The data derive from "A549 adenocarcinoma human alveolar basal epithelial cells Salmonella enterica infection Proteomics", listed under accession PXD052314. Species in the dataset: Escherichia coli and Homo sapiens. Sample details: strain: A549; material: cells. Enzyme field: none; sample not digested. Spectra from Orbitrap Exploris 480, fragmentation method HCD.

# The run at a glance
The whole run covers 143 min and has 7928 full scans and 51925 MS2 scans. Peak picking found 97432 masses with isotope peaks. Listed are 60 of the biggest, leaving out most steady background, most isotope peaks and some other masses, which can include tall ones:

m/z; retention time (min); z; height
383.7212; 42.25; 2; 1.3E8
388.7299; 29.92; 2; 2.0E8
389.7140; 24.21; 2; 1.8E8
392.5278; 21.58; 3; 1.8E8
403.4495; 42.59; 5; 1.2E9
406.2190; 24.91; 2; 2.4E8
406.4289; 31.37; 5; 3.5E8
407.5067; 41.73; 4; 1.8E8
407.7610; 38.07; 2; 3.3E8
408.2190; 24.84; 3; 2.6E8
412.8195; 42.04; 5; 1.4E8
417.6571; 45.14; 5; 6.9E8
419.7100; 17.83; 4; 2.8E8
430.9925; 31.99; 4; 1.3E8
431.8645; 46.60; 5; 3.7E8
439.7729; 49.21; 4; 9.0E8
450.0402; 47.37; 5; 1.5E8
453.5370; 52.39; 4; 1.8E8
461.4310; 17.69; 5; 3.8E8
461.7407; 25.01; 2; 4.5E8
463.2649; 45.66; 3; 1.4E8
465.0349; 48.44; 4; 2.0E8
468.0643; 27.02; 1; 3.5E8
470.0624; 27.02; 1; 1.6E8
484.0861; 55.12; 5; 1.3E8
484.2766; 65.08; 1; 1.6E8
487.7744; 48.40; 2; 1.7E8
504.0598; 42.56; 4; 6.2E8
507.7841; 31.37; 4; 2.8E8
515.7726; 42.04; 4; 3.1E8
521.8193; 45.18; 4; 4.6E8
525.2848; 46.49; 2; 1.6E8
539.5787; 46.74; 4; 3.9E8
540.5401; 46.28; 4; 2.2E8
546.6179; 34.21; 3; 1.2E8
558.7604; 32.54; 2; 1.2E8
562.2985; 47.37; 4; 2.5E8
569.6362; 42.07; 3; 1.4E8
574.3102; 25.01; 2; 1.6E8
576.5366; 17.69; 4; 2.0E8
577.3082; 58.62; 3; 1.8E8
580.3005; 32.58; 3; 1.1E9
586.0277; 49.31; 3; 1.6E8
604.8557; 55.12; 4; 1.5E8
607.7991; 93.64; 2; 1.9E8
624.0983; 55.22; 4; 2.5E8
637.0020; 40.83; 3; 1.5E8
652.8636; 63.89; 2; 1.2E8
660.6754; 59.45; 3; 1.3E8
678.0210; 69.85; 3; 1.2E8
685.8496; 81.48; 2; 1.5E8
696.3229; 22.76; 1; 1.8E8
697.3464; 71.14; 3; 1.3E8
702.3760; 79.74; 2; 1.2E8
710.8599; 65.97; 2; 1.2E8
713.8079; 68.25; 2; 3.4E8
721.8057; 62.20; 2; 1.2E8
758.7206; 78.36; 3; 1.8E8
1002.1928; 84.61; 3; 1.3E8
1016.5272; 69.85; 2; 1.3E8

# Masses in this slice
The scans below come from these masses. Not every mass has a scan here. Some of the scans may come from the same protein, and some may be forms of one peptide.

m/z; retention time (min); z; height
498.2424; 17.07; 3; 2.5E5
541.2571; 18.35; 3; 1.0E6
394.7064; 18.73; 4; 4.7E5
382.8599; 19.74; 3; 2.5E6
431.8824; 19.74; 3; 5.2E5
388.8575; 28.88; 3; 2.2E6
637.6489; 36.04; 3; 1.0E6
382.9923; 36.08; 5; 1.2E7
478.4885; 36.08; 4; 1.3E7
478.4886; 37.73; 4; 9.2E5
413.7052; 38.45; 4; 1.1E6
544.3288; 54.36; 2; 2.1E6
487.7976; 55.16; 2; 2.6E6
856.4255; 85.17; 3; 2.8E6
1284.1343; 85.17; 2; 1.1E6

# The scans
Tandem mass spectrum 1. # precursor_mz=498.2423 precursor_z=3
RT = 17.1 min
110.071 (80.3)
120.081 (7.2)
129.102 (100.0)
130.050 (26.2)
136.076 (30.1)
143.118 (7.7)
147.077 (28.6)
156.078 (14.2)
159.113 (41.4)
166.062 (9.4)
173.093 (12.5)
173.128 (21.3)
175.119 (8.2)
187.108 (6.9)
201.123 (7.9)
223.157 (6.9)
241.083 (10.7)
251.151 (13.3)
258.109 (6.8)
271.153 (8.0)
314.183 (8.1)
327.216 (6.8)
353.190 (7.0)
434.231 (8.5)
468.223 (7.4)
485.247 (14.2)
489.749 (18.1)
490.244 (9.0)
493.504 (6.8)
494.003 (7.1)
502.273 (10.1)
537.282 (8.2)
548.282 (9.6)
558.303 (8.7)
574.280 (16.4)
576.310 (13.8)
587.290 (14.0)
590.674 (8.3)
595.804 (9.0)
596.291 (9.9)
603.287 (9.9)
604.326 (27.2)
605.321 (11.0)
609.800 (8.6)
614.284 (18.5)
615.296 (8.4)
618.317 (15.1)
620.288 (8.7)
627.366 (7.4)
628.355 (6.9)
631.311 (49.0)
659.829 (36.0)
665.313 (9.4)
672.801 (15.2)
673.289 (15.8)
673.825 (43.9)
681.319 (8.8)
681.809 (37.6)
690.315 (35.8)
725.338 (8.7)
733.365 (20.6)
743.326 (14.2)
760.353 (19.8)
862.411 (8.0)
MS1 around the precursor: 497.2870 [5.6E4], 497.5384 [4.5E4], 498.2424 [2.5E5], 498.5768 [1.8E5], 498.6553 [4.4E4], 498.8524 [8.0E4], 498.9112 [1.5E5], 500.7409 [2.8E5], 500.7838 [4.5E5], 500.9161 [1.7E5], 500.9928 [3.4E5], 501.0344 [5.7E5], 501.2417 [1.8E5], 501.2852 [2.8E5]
Assignment: LGRYNEEERAQQ
Assignment confidence: high, 99%
Protein: Tubulin-folding cofactor B (TBCB, Q99426)
Peak annotations: {"y1-NH3": 130.050, "Imm-Y": 136.076, "a2": 143.118, "y1": 147.077, "y2-NH3": 258.109, "b3": 327.216, "y4-NH3": 485.247, "y4": 502.273, "b9++": 574.280, "b5-NH3": 587.290, "b5": 604.326, "b10++": 609.800, "y5-NH3": 614.284, "y5": 631.311, "b11-NH3++": 665.313, "b11++": 673.825, "y11-H2O++": 681.319, "y11-NH3++": 681.809, "y11++": 690.315, "b6": 733.365, "y6-NH3": 743.326, "y6": 760.353, "b7": 862.411}

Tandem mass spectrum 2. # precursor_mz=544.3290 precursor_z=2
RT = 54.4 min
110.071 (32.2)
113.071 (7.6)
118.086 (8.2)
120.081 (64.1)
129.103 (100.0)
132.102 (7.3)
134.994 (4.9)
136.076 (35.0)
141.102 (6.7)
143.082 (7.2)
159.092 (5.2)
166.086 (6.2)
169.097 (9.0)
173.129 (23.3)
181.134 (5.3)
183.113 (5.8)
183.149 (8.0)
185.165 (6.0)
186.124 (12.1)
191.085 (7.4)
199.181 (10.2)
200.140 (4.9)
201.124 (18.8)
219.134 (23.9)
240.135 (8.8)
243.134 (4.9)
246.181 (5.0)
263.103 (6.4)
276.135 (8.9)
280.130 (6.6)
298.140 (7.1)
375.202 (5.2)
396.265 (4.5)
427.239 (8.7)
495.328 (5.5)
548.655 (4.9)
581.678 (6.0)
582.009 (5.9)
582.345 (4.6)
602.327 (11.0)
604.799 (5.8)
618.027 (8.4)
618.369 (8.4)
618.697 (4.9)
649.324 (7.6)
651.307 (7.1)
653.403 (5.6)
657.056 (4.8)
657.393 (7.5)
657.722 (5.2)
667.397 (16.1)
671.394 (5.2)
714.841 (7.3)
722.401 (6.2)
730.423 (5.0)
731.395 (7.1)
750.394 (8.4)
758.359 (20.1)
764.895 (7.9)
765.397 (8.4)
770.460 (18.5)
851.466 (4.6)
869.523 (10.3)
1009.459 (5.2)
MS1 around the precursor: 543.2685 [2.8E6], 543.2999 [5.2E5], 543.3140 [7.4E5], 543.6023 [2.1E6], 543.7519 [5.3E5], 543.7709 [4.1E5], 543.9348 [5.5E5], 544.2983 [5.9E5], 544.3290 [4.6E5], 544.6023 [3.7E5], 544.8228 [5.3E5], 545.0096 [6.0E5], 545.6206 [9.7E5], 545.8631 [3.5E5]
Assignment: GAFVKPAVVTV
Assignment confidence: high, 99%
Protein: Tubulin-folding cofactor B (TBCB, Q99426)
Peak annotations: {"y1": 118.086, "Imm-F": 120.081, "y2-H2O": 201.124, "y2": 219.134, "b3": 276.135, "b4": 375.202, "b6-H2O": 582.345, "b7": 671.394, "b8": 770.460, "b9": 869.523}

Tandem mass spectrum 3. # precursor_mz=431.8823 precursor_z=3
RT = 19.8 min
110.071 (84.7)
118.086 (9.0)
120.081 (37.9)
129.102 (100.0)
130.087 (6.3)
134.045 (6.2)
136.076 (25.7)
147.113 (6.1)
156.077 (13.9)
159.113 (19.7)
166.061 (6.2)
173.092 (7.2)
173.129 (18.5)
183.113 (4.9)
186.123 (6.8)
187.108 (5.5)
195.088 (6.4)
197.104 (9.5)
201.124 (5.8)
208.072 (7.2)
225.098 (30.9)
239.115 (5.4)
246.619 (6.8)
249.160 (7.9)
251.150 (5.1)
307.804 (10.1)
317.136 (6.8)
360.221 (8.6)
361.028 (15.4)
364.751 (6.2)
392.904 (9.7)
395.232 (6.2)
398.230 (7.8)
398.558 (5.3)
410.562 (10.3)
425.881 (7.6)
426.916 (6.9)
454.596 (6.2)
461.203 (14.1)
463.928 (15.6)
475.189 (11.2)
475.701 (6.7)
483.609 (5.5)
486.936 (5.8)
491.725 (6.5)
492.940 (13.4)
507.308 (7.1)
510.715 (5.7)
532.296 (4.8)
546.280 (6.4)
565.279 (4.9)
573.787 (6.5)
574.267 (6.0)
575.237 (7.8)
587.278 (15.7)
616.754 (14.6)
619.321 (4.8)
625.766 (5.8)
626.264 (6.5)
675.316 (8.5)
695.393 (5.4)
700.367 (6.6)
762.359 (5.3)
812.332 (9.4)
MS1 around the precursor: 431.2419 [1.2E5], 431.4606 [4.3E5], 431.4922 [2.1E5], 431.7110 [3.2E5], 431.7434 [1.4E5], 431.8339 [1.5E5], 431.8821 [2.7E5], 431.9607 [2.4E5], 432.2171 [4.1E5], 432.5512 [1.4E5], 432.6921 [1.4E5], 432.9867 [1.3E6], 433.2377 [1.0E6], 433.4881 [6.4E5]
Assignment: FGRGGAESHTFK
Assignment confidence: high, 99%
Protein: Cysteine-rich protein 1 (CRIP1, P50238)
Peak annotations: {"Imm-H": 110.071, "Imm-F": 120.081, "y1-H2O": 129.102, "y1-NH3": 130.087, "y1": 147.113, "y3": 395.232, "p-H2O+++": 425.881, "b10-H2O++": 491.725, "y4": 532.296, "b6": 546.280, "y11-NH3++": 565.279, "y11++": 573.787, "b11++": 574.267, "y5": 619.321, "b7": 675.316, "b8": 762.359}

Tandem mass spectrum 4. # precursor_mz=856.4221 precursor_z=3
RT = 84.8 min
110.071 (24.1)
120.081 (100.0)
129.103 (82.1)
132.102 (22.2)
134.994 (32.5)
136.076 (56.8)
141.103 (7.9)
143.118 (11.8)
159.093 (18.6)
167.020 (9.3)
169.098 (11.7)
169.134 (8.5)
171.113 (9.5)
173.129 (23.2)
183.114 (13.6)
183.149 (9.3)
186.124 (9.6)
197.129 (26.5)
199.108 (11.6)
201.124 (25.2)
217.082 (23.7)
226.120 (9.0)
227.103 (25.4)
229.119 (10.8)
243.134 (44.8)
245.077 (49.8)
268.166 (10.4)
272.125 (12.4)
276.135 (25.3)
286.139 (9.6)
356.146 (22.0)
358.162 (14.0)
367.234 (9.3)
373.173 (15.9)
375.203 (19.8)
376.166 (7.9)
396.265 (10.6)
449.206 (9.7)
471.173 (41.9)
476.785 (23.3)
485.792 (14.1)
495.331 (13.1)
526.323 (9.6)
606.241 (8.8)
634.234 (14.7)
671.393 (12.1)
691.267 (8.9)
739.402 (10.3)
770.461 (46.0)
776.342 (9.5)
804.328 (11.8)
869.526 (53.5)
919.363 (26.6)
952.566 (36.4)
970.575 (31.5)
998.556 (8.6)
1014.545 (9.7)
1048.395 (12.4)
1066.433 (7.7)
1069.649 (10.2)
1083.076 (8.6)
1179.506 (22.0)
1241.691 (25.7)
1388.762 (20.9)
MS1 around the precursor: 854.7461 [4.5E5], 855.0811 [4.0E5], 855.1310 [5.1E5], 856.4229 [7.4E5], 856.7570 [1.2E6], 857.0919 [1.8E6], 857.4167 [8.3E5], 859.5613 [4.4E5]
Relative to scan 2, this peptide measures about 1479.60 Da heavier. Recurring here: scan 2's b3, b4, b7, b8 and b9.
Assignment: GAFVKPAVVTVGDFPEEDYGLDEI
Assignment confidence: fairly high, 90%
Protein: Tubulin-folding cofactor B (TBCB, Q99426)
Peak annotations: {"Imm-F": 120.081, "y1": 132.102, "Imm-Y": 136.076, "PA-CO internal": 141.103, "AV-CO internal": 143.118, "PA internal": 169.098, "AV internal": 171.113, "VT-CO internal": 173.129, "VT-H2O internal": 183.114, "PE-CO internal": 199.108, "VT internal": 201.124, "ED-CO internal": 217.082, "PE internal": 227.103, "LD internal": 229.119, "y2-H2O": 243.134, "ED internal": 245.077, "PAV internal": 268.166, "VGD internal": 272.125, "b3": 276.135, "GLD internal": 286.139, "PEE internal": 356.146, "y3-H2O": 358.162, "PAVV internal": 367.234, "TVGD internal": 373.173, "b4": 375.203, "DYGL internal": 449.206, "PEED internal": 471.173, "b10-H2O++": 476.785, "b10++": 485.792, "b11-H2O++": 526.323, "PEEDY internal": 634.234, "b7": 671.393, "b8": 770.461, "b9": 869.526, "b10-H2O": 952.566, "b10": 970.575, "b11": 1069.649, "y10": 1179.506, "b13": 1241.691, "b14": 1388.762}

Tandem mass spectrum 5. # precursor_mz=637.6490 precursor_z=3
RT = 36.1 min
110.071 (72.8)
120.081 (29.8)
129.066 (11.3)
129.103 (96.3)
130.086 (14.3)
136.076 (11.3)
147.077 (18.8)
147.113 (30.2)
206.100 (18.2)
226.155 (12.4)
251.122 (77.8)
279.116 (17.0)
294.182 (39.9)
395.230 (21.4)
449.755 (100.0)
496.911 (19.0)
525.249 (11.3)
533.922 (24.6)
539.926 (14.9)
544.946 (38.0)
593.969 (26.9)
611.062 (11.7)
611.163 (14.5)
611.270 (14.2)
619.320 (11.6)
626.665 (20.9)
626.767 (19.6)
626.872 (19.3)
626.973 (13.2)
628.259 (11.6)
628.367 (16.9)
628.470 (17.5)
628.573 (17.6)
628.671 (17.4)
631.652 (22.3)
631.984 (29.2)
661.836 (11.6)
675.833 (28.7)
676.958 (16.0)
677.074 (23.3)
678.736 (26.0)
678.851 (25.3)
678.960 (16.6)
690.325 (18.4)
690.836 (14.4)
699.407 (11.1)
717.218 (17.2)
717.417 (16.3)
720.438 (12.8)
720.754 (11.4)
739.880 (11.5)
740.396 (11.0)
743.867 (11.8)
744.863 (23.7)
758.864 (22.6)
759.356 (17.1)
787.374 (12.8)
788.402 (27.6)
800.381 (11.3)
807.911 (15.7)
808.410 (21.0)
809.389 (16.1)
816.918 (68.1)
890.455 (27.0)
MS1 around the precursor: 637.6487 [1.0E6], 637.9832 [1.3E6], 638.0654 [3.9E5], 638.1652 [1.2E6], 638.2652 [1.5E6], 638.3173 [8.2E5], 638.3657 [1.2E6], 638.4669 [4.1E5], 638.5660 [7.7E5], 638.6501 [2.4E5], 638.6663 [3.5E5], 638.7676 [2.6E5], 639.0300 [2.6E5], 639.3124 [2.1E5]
Against scan 3, this peptide measures about 617.30 Da heavier. Recurring here: that scan's y1, y3 and y5.
Assignment: MFGPKGFGRGGAESHTFK
Assignment confidence: high, 99%
Protein: Cysteine-rich protein 1 (CRIP1, P50238)
Peak annotations: {"Imm-H": 110.071, "Imm-F": 120.081, "GA internal": 129.066, "y1-H2O": 129.103, "y1-NH3": 130.086, "y1": 147.113, "PK internal": 226.155, "a2": 251.122, "b2": 279.116, "y2": 294.182, "y3": 395.230, "y16+++": 544.946, "y17+++": 593.969, "y5": 619.320, "p-H2O+++": 631.652, "p-H2O+++ 13C": 631.984, "y13++": 675.833, "b14++": 690.325, "y14++": 739.880, "b15++": 758.864, "y15++": 788.402, "b16-H2O++": 800.381, "y16-H2O++": 807.911, "y16-NH3++": 808.410, "b16++": 809.389, "y16++": 816.918, "y17++": 890.455}

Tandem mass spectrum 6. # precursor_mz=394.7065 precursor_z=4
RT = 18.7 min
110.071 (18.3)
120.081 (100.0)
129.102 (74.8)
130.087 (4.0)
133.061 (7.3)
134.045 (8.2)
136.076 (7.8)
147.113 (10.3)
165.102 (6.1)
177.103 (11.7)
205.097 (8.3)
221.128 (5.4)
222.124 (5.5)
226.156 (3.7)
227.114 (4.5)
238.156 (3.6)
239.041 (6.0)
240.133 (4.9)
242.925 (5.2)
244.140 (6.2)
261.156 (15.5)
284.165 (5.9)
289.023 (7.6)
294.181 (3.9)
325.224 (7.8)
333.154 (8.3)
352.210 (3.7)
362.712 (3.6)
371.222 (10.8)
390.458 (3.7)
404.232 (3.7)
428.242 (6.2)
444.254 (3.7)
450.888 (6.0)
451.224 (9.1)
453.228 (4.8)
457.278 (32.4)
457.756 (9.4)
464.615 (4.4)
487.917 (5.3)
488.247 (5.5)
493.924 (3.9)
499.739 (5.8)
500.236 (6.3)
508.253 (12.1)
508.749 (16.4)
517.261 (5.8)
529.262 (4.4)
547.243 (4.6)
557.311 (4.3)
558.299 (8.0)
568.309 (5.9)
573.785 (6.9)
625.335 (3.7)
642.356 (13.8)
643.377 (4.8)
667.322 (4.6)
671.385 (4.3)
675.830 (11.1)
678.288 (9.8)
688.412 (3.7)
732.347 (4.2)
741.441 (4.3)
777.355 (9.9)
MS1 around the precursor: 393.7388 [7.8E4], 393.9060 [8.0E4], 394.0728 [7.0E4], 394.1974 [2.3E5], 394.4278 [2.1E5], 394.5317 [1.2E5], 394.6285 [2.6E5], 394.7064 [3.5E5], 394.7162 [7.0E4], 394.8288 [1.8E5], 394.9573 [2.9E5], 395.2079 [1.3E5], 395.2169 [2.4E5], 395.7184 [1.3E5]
Against scan 5, the neutral mass is about 335.13 Da lighter. Recurring here: that scan's y1, y2 and y13++.
Assignment: PKGFGRGGAESHTFK
Assignment confidence: fairly high, 90%
Protein: Cysteine-rich protein 1 (CRIP1, P50238)
Peak annotations: {"Imm-H": 110.071, "Imm-F": 120.081, "y1-H2O": 129.102, "y1-NH3": 130.087, "y1": 147.113, "b2": 226.156, "b5++": 244.140, "y2": 294.181, "y13+++": 450.888, "y13+++ 13C": 451.224, "y11++": 573.785, "b6": 643.377, "y13-NH3++": 667.322, "y13++": 675.830}

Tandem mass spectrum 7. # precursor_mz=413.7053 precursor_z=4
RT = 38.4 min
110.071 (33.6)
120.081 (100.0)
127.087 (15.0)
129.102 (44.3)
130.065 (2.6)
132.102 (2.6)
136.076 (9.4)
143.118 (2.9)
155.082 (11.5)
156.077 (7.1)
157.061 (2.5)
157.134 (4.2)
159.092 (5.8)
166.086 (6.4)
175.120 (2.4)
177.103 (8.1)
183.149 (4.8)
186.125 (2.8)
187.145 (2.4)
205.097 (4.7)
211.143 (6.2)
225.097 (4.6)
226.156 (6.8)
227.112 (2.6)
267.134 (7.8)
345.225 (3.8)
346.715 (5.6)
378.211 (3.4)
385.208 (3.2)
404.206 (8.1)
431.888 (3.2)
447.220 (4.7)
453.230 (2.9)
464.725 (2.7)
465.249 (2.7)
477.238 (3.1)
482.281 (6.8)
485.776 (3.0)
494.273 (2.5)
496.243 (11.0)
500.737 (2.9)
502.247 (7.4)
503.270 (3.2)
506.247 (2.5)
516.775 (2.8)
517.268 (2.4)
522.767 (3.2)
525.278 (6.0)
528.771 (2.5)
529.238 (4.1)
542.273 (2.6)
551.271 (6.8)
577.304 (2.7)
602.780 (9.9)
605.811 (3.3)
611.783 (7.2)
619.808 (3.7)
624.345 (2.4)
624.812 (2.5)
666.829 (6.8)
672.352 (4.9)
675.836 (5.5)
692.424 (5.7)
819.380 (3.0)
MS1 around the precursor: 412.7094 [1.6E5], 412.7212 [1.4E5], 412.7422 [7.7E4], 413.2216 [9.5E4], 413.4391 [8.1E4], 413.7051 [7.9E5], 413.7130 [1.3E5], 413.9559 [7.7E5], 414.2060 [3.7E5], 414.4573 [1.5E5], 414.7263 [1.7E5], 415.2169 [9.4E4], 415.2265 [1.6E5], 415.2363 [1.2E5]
Assignment: FGPKGFGRGGAESHTF
Assignment confidence: high, 99%
Protein: Cysteine-rich protein 1 (CRIP1, P50238)
Peak annotations: {"Imm-H": 110.071, "Imm-F": 120.081, "GP-CO internal": 127.087, "GP internal": 155.082, "y1": 166.086, "a2": 177.103, "KG internal": 186.125, "b2": 205.097, "SH internal": 225.097, "PK internal": 226.156, "y2": 267.134, "b15+++": 496.243, "y10-H2O++": 500.737, "y15+++": 502.247, "b11++": 516.775, "p+++": 551.271, "y12-H2O++": 602.780, "y12++": 611.783, "b13++": 624.812, "y13-H2O++": 666.829, "y13++": 675.836}

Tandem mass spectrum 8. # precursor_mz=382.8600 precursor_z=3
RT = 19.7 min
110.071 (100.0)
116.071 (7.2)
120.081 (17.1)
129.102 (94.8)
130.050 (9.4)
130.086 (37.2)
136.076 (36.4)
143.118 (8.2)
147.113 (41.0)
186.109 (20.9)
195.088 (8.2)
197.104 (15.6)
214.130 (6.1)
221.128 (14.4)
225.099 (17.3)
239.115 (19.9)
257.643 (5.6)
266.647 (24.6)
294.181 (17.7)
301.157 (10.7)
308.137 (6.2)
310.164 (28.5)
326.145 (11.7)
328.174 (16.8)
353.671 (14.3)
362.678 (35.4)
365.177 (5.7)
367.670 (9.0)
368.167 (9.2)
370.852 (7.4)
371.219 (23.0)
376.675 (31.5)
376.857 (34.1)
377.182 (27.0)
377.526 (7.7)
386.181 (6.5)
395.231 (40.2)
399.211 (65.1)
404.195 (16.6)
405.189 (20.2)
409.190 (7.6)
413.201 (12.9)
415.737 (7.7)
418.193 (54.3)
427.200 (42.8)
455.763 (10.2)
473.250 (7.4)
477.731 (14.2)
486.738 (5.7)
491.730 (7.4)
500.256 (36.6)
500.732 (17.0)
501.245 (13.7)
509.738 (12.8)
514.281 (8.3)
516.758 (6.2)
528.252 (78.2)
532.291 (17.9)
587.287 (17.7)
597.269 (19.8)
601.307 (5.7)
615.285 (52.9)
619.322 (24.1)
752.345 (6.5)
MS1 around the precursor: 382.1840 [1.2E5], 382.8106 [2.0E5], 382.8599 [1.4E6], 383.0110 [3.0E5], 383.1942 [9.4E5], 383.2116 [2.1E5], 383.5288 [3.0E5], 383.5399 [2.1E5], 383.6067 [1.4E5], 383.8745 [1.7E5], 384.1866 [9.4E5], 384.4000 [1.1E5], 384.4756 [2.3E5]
Relative to scan 3, this peptide measures about 147.07 Da lighter. Shared peaks include that scan's y1, y3, y4 and y5. Shifted by that mass, divided by the ion's charge: scan 3's b6 to 399.211 (b5 here), b7 to 528.252 (b6 here), b8 to 615.285 (b7 here), b11++ to 500.732 (b10++ here).
Assignment: GRGGAESHTFK
Assignment confidence: high, 99%
Protein: Cysteine-rich protein 1 (CRIP1, P50238)
Peak annotations: {"Imm-H": 110.071, "Imm-F": 120.081, "y1-H2O": 129.102, "y1-NH3": 130.086, "y1": 147.113, "b2-NH3": 197.104, "b2": 214.130, "SH internal": 225.099, "HT internal": 239.115, "y4-H2O++": 257.643, "y4++": 266.647, "y2": 294.181, "y5-H2O++": 301.157, "SHT-H2O internal": 308.137, "y5++": 310.164, "SHT internal": 326.145, "b4": 328.174, "b8-H2O++": 367.670, "b8++": 376.675, "p-H2O+++": 376.857, "p-NH3+++": 377.182, "HTF internal": 386.181, "y3": 395.231, "b5": 399.211, "b9-H2O++": 418.193, "b9++": 427.200, "b10-H2O++": 491.730, "a6": 500.256, "b10++": 500.732, "y4-H2O": 514.281, "b6": 528.252, "y4": 532.291, "a7": 587.287, "b7-H2O": 597.269, "y5-H2O": 601.307, "b7": 615.285, "y5": 619.322, "b8": 752.345}

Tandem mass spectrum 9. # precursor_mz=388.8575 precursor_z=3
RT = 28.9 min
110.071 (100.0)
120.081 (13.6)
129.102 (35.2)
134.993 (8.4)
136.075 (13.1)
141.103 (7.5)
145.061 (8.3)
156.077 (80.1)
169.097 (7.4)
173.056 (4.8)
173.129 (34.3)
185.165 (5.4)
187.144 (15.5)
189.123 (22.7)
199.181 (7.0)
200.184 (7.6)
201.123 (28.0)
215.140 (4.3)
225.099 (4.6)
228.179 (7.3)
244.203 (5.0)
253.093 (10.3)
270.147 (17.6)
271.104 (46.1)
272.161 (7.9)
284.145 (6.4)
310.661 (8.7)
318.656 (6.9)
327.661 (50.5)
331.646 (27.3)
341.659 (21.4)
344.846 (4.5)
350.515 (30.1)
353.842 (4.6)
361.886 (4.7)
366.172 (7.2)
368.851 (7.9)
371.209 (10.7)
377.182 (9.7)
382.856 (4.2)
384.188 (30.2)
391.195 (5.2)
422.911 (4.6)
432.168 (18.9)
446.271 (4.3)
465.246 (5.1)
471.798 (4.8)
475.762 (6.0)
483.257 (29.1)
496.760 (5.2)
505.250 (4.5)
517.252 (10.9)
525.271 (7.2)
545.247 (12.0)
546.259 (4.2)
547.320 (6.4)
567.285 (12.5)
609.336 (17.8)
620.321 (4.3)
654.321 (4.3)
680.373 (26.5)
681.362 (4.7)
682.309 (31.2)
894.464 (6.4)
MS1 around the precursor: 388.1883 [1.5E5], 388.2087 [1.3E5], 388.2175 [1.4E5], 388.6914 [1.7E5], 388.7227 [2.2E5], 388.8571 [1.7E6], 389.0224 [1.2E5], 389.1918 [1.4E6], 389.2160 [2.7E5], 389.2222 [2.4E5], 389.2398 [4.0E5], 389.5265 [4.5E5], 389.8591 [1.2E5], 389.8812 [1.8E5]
Assignment: DGCRIHVIDH
Assignment confidence: high, 99%
Protein: Tubulin-folding cofactor B (TBCB, Q99426)
Peak annotations: {"Imm-H": 110.071, "a2": 145.061, "y1": 156.077, "b2": 173.056, "y2-H2O": 253.093, "y2": 271.104, "y5++": 310.661, "b6++": 341.659, "y9+++": 350.515, "p-H2O+++": 382.856, "y3": 384.188, "b7++": 391.195, "b4": 432.168, "y4-H2O": 465.246, "y4": 483.257, "y8++": 496.760, "b9++": 505.250, "y9++": 525.271, "b5": 545.247, "y5": 620.321, "b6": 682.309, "b8": 894.464}

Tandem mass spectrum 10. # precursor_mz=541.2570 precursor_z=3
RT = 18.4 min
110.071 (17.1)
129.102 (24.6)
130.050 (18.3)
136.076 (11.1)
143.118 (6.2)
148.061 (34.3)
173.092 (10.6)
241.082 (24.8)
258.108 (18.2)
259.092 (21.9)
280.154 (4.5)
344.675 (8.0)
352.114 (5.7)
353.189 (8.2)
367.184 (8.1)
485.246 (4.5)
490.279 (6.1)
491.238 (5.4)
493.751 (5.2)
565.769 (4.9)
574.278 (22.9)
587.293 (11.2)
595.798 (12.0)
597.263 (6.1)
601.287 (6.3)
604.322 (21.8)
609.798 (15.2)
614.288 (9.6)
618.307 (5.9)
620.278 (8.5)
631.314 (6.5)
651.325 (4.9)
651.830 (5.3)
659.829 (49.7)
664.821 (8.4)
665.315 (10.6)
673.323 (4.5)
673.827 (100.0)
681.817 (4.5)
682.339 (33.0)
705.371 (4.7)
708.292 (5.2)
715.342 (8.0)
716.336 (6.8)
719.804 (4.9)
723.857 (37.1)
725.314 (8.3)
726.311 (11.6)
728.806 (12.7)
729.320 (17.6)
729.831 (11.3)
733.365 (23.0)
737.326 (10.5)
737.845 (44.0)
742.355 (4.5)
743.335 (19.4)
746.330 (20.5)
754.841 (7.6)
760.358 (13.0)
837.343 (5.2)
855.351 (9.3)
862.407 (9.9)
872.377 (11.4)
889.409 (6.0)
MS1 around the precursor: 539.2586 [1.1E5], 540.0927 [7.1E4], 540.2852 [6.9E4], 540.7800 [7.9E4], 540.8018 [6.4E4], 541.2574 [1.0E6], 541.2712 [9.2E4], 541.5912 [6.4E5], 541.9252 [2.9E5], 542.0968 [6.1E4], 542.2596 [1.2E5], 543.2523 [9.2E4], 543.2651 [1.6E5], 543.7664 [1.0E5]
Relative to scan 1, this peptide measures about 129.04 Da heavier. The peaks in common include that scan's b5, b6, b7, b9++, b10++ and b11++. Shifted by that mass, divided by the ion's charge: scan 1's y4 to 631.314 (y5 here), y5 to 760.358 (y6 here), y6 to 889.409 (y7 here), y11++ to 754.841 (y12++ here).
Assignment: LGRYNEEERAQQE
Assignment confidence: high, 99%
Protein: Tubulin-folding cofactor B (TBCB, Q99426)
Peak annotations: {"y1-H2O": 130.050, "Imm-Y": 136.076, "a2": 143.118, "y1": 148.061, "y2-H2O": 258.108, "y2-NH3": 259.092, "b6++": 367.184, "ERAQ internal": 485.246, "b4": 490.279, "GRYN internal": 491.238, "b9-NH3++": 565.769, "b9++": 574.278, "b5-NH3": 587.293, "b10-NH3++": 601.287, "b5": 604.322, "b10++": 609.798, "y5-NH3": 614.288, "y5": 631.314, "b11-H2O++": 664.821, "b11-NH3++": 665.315, "b11++": 673.827, "a6": 705.371, "b6-NH3": 716.336, "b6": 733.365, "y6-H2O": 742.355, "y6-NH3": 743.335, "y12-NH3++": 746.330, "y12++": 754.841, "y6": 760.358, "b7": 862.407, "y7-NH3": 872.377, "y7": 889.409}

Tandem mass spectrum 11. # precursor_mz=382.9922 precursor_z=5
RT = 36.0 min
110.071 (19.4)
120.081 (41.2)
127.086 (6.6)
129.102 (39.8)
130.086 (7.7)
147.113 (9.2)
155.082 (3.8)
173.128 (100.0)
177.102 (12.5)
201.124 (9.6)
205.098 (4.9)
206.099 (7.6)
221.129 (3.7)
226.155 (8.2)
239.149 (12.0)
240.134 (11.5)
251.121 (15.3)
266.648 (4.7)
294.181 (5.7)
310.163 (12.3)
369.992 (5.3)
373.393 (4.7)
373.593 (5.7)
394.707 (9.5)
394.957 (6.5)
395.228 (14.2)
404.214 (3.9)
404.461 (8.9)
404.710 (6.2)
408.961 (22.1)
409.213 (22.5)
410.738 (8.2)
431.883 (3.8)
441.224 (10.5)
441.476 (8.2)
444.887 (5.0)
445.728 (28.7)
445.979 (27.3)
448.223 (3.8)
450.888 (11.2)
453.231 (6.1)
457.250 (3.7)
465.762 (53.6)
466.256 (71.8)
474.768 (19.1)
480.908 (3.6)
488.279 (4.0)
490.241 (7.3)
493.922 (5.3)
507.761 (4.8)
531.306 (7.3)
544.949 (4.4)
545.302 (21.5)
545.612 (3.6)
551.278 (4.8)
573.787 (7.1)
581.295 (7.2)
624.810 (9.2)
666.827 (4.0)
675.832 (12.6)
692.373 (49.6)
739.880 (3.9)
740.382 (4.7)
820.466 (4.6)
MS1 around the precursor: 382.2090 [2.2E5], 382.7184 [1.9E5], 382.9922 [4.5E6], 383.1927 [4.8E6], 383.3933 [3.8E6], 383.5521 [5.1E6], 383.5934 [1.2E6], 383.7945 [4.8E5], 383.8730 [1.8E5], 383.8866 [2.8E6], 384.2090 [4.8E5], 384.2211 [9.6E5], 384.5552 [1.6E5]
Same neutral mass as scan 5, in a different charge state and at about the same time. Recurring here: that scan's y1, y2, y3, y13++, y14++ and y16+++.
Assignment: MFGPKGFGRGGAESHTFK
Assignment confidence: high, 99%
Protein: Cysteine-rich protein 1 (CRIP1, P50238)
Peak annotations: {"Imm-H": 110.071, "Imm-F": 120.081, "y1-H2O": 129.102, "y1-NH3": 130.086, "y1": 147.113, "a2": 251.121, "y4++": 266.648, "y2": 294.181, "y5++": 310.163, "y3": 395.228, "y12+++": 431.883, "y13+++": 450.888, "y16+++": 544.949, "y11++": 573.787, "y13-H2O++": 666.827, "y13++": 675.832, "y14++": 739.880, "y14++ 13C": 740.382}

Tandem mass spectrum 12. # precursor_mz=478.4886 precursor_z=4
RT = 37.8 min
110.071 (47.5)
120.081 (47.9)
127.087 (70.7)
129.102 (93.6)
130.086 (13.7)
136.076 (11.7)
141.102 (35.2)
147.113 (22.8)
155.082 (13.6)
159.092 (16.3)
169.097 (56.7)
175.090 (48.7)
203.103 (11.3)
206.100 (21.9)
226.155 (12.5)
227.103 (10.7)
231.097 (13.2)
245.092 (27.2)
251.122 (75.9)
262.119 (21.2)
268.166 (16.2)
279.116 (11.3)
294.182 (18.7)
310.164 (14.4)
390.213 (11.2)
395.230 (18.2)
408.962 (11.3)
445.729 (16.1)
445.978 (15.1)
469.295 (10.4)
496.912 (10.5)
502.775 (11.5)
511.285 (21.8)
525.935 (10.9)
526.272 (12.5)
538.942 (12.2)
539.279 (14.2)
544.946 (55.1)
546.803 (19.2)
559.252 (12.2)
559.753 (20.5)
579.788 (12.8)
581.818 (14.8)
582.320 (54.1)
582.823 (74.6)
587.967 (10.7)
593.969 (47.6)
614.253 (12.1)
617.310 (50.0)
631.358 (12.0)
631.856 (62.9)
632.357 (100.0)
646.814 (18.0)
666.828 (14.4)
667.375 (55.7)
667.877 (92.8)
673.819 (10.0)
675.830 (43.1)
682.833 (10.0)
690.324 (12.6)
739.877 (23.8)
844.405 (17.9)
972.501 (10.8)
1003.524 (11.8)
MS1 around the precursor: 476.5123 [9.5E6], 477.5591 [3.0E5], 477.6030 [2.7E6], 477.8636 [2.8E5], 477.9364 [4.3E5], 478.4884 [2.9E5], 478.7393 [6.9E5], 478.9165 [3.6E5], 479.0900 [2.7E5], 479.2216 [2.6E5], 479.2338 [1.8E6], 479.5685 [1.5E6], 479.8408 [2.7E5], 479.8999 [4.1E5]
Same neutral mass as scan 5, at another charge, but 2 min later. The peaks in common include that scan's b14++, y1, y2, y3, y13++, y14++, y16+++ and y17+++.
Assignment: MFGPKGFGRGGAESHTFK
Assignment confidence: high, 99%
Protein: Cysteine-rich protein 1 (CRIP1, P50238)
Peak annotations: {"Imm-H": 110.071, "Imm-F": 120.081, "y1-H2O": 129.102, "y1-NH3": 130.086, "y1": 147.113, "a2": 251.122, "GFG internal": 262.119, "b2": 279.116, "y2": 294.182, "y5++": 310.164, "KGFG internal": 390.213, "y3": 395.230, "y16++++": 408.962, "y17++++": 445.729, "y17++++ 13C": 445.978, "y15+++": 525.935, "y15+++ 13C": 526.272, "y16+++": 544.946, "y17+++": 593.969, "b13++": 646.814, "y13-H2O++": 666.828, "y13++": 675.830, "b14++": 690.324, "y14++": 739.877}

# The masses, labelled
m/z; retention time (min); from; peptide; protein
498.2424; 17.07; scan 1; LGRYNEEERAQQ; TBCB
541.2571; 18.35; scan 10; LGRYNEEERAQQE; TBCB
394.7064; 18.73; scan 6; PKGFGRGGAESHTFK; CRIP1
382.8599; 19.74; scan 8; GRGGAESHTFK; CRIP1
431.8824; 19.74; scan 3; FGRGGAESHTFK; CRIP1
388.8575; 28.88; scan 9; DGCRIHVIDH; TBCB
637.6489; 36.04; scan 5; MFGPKGFGRGGAESHTFK; CRIP1
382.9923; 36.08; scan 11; MFGPKGFGRGGAESHTFK; CRIP1
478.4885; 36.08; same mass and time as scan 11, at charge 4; MFGPKGFGRGGAESHTFK; CRIP1
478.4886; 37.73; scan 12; MFGPKGFGRGGAESHTFK; CRIP1
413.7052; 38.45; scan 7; FGPKGFGRGGAESHTF; CRIP1
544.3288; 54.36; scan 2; GAFVKPAVVTV; TBCB
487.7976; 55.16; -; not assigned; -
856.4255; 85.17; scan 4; GAFVKPAVVTVGDFPEEDYGLDEI; TBCB
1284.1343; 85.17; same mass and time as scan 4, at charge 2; GAFVKPAVVTVGDFPEEDYGLDEI; TBCB

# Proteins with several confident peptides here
- Scans 1, 2, 4, 9 and 10: 5 peptides of Tubulin-folding cofactor B (TBCB, Q99426). These scans cover residues 81-90, 130-142 and 221-244 of its 244 residues.
- Scans 3, 5, 6, 7, 8, 11 and 12: 5 peptides of Cysteine-rich protein 1 (CRIP1, P50238). These scans cover residues 60-77 of its 77 residues.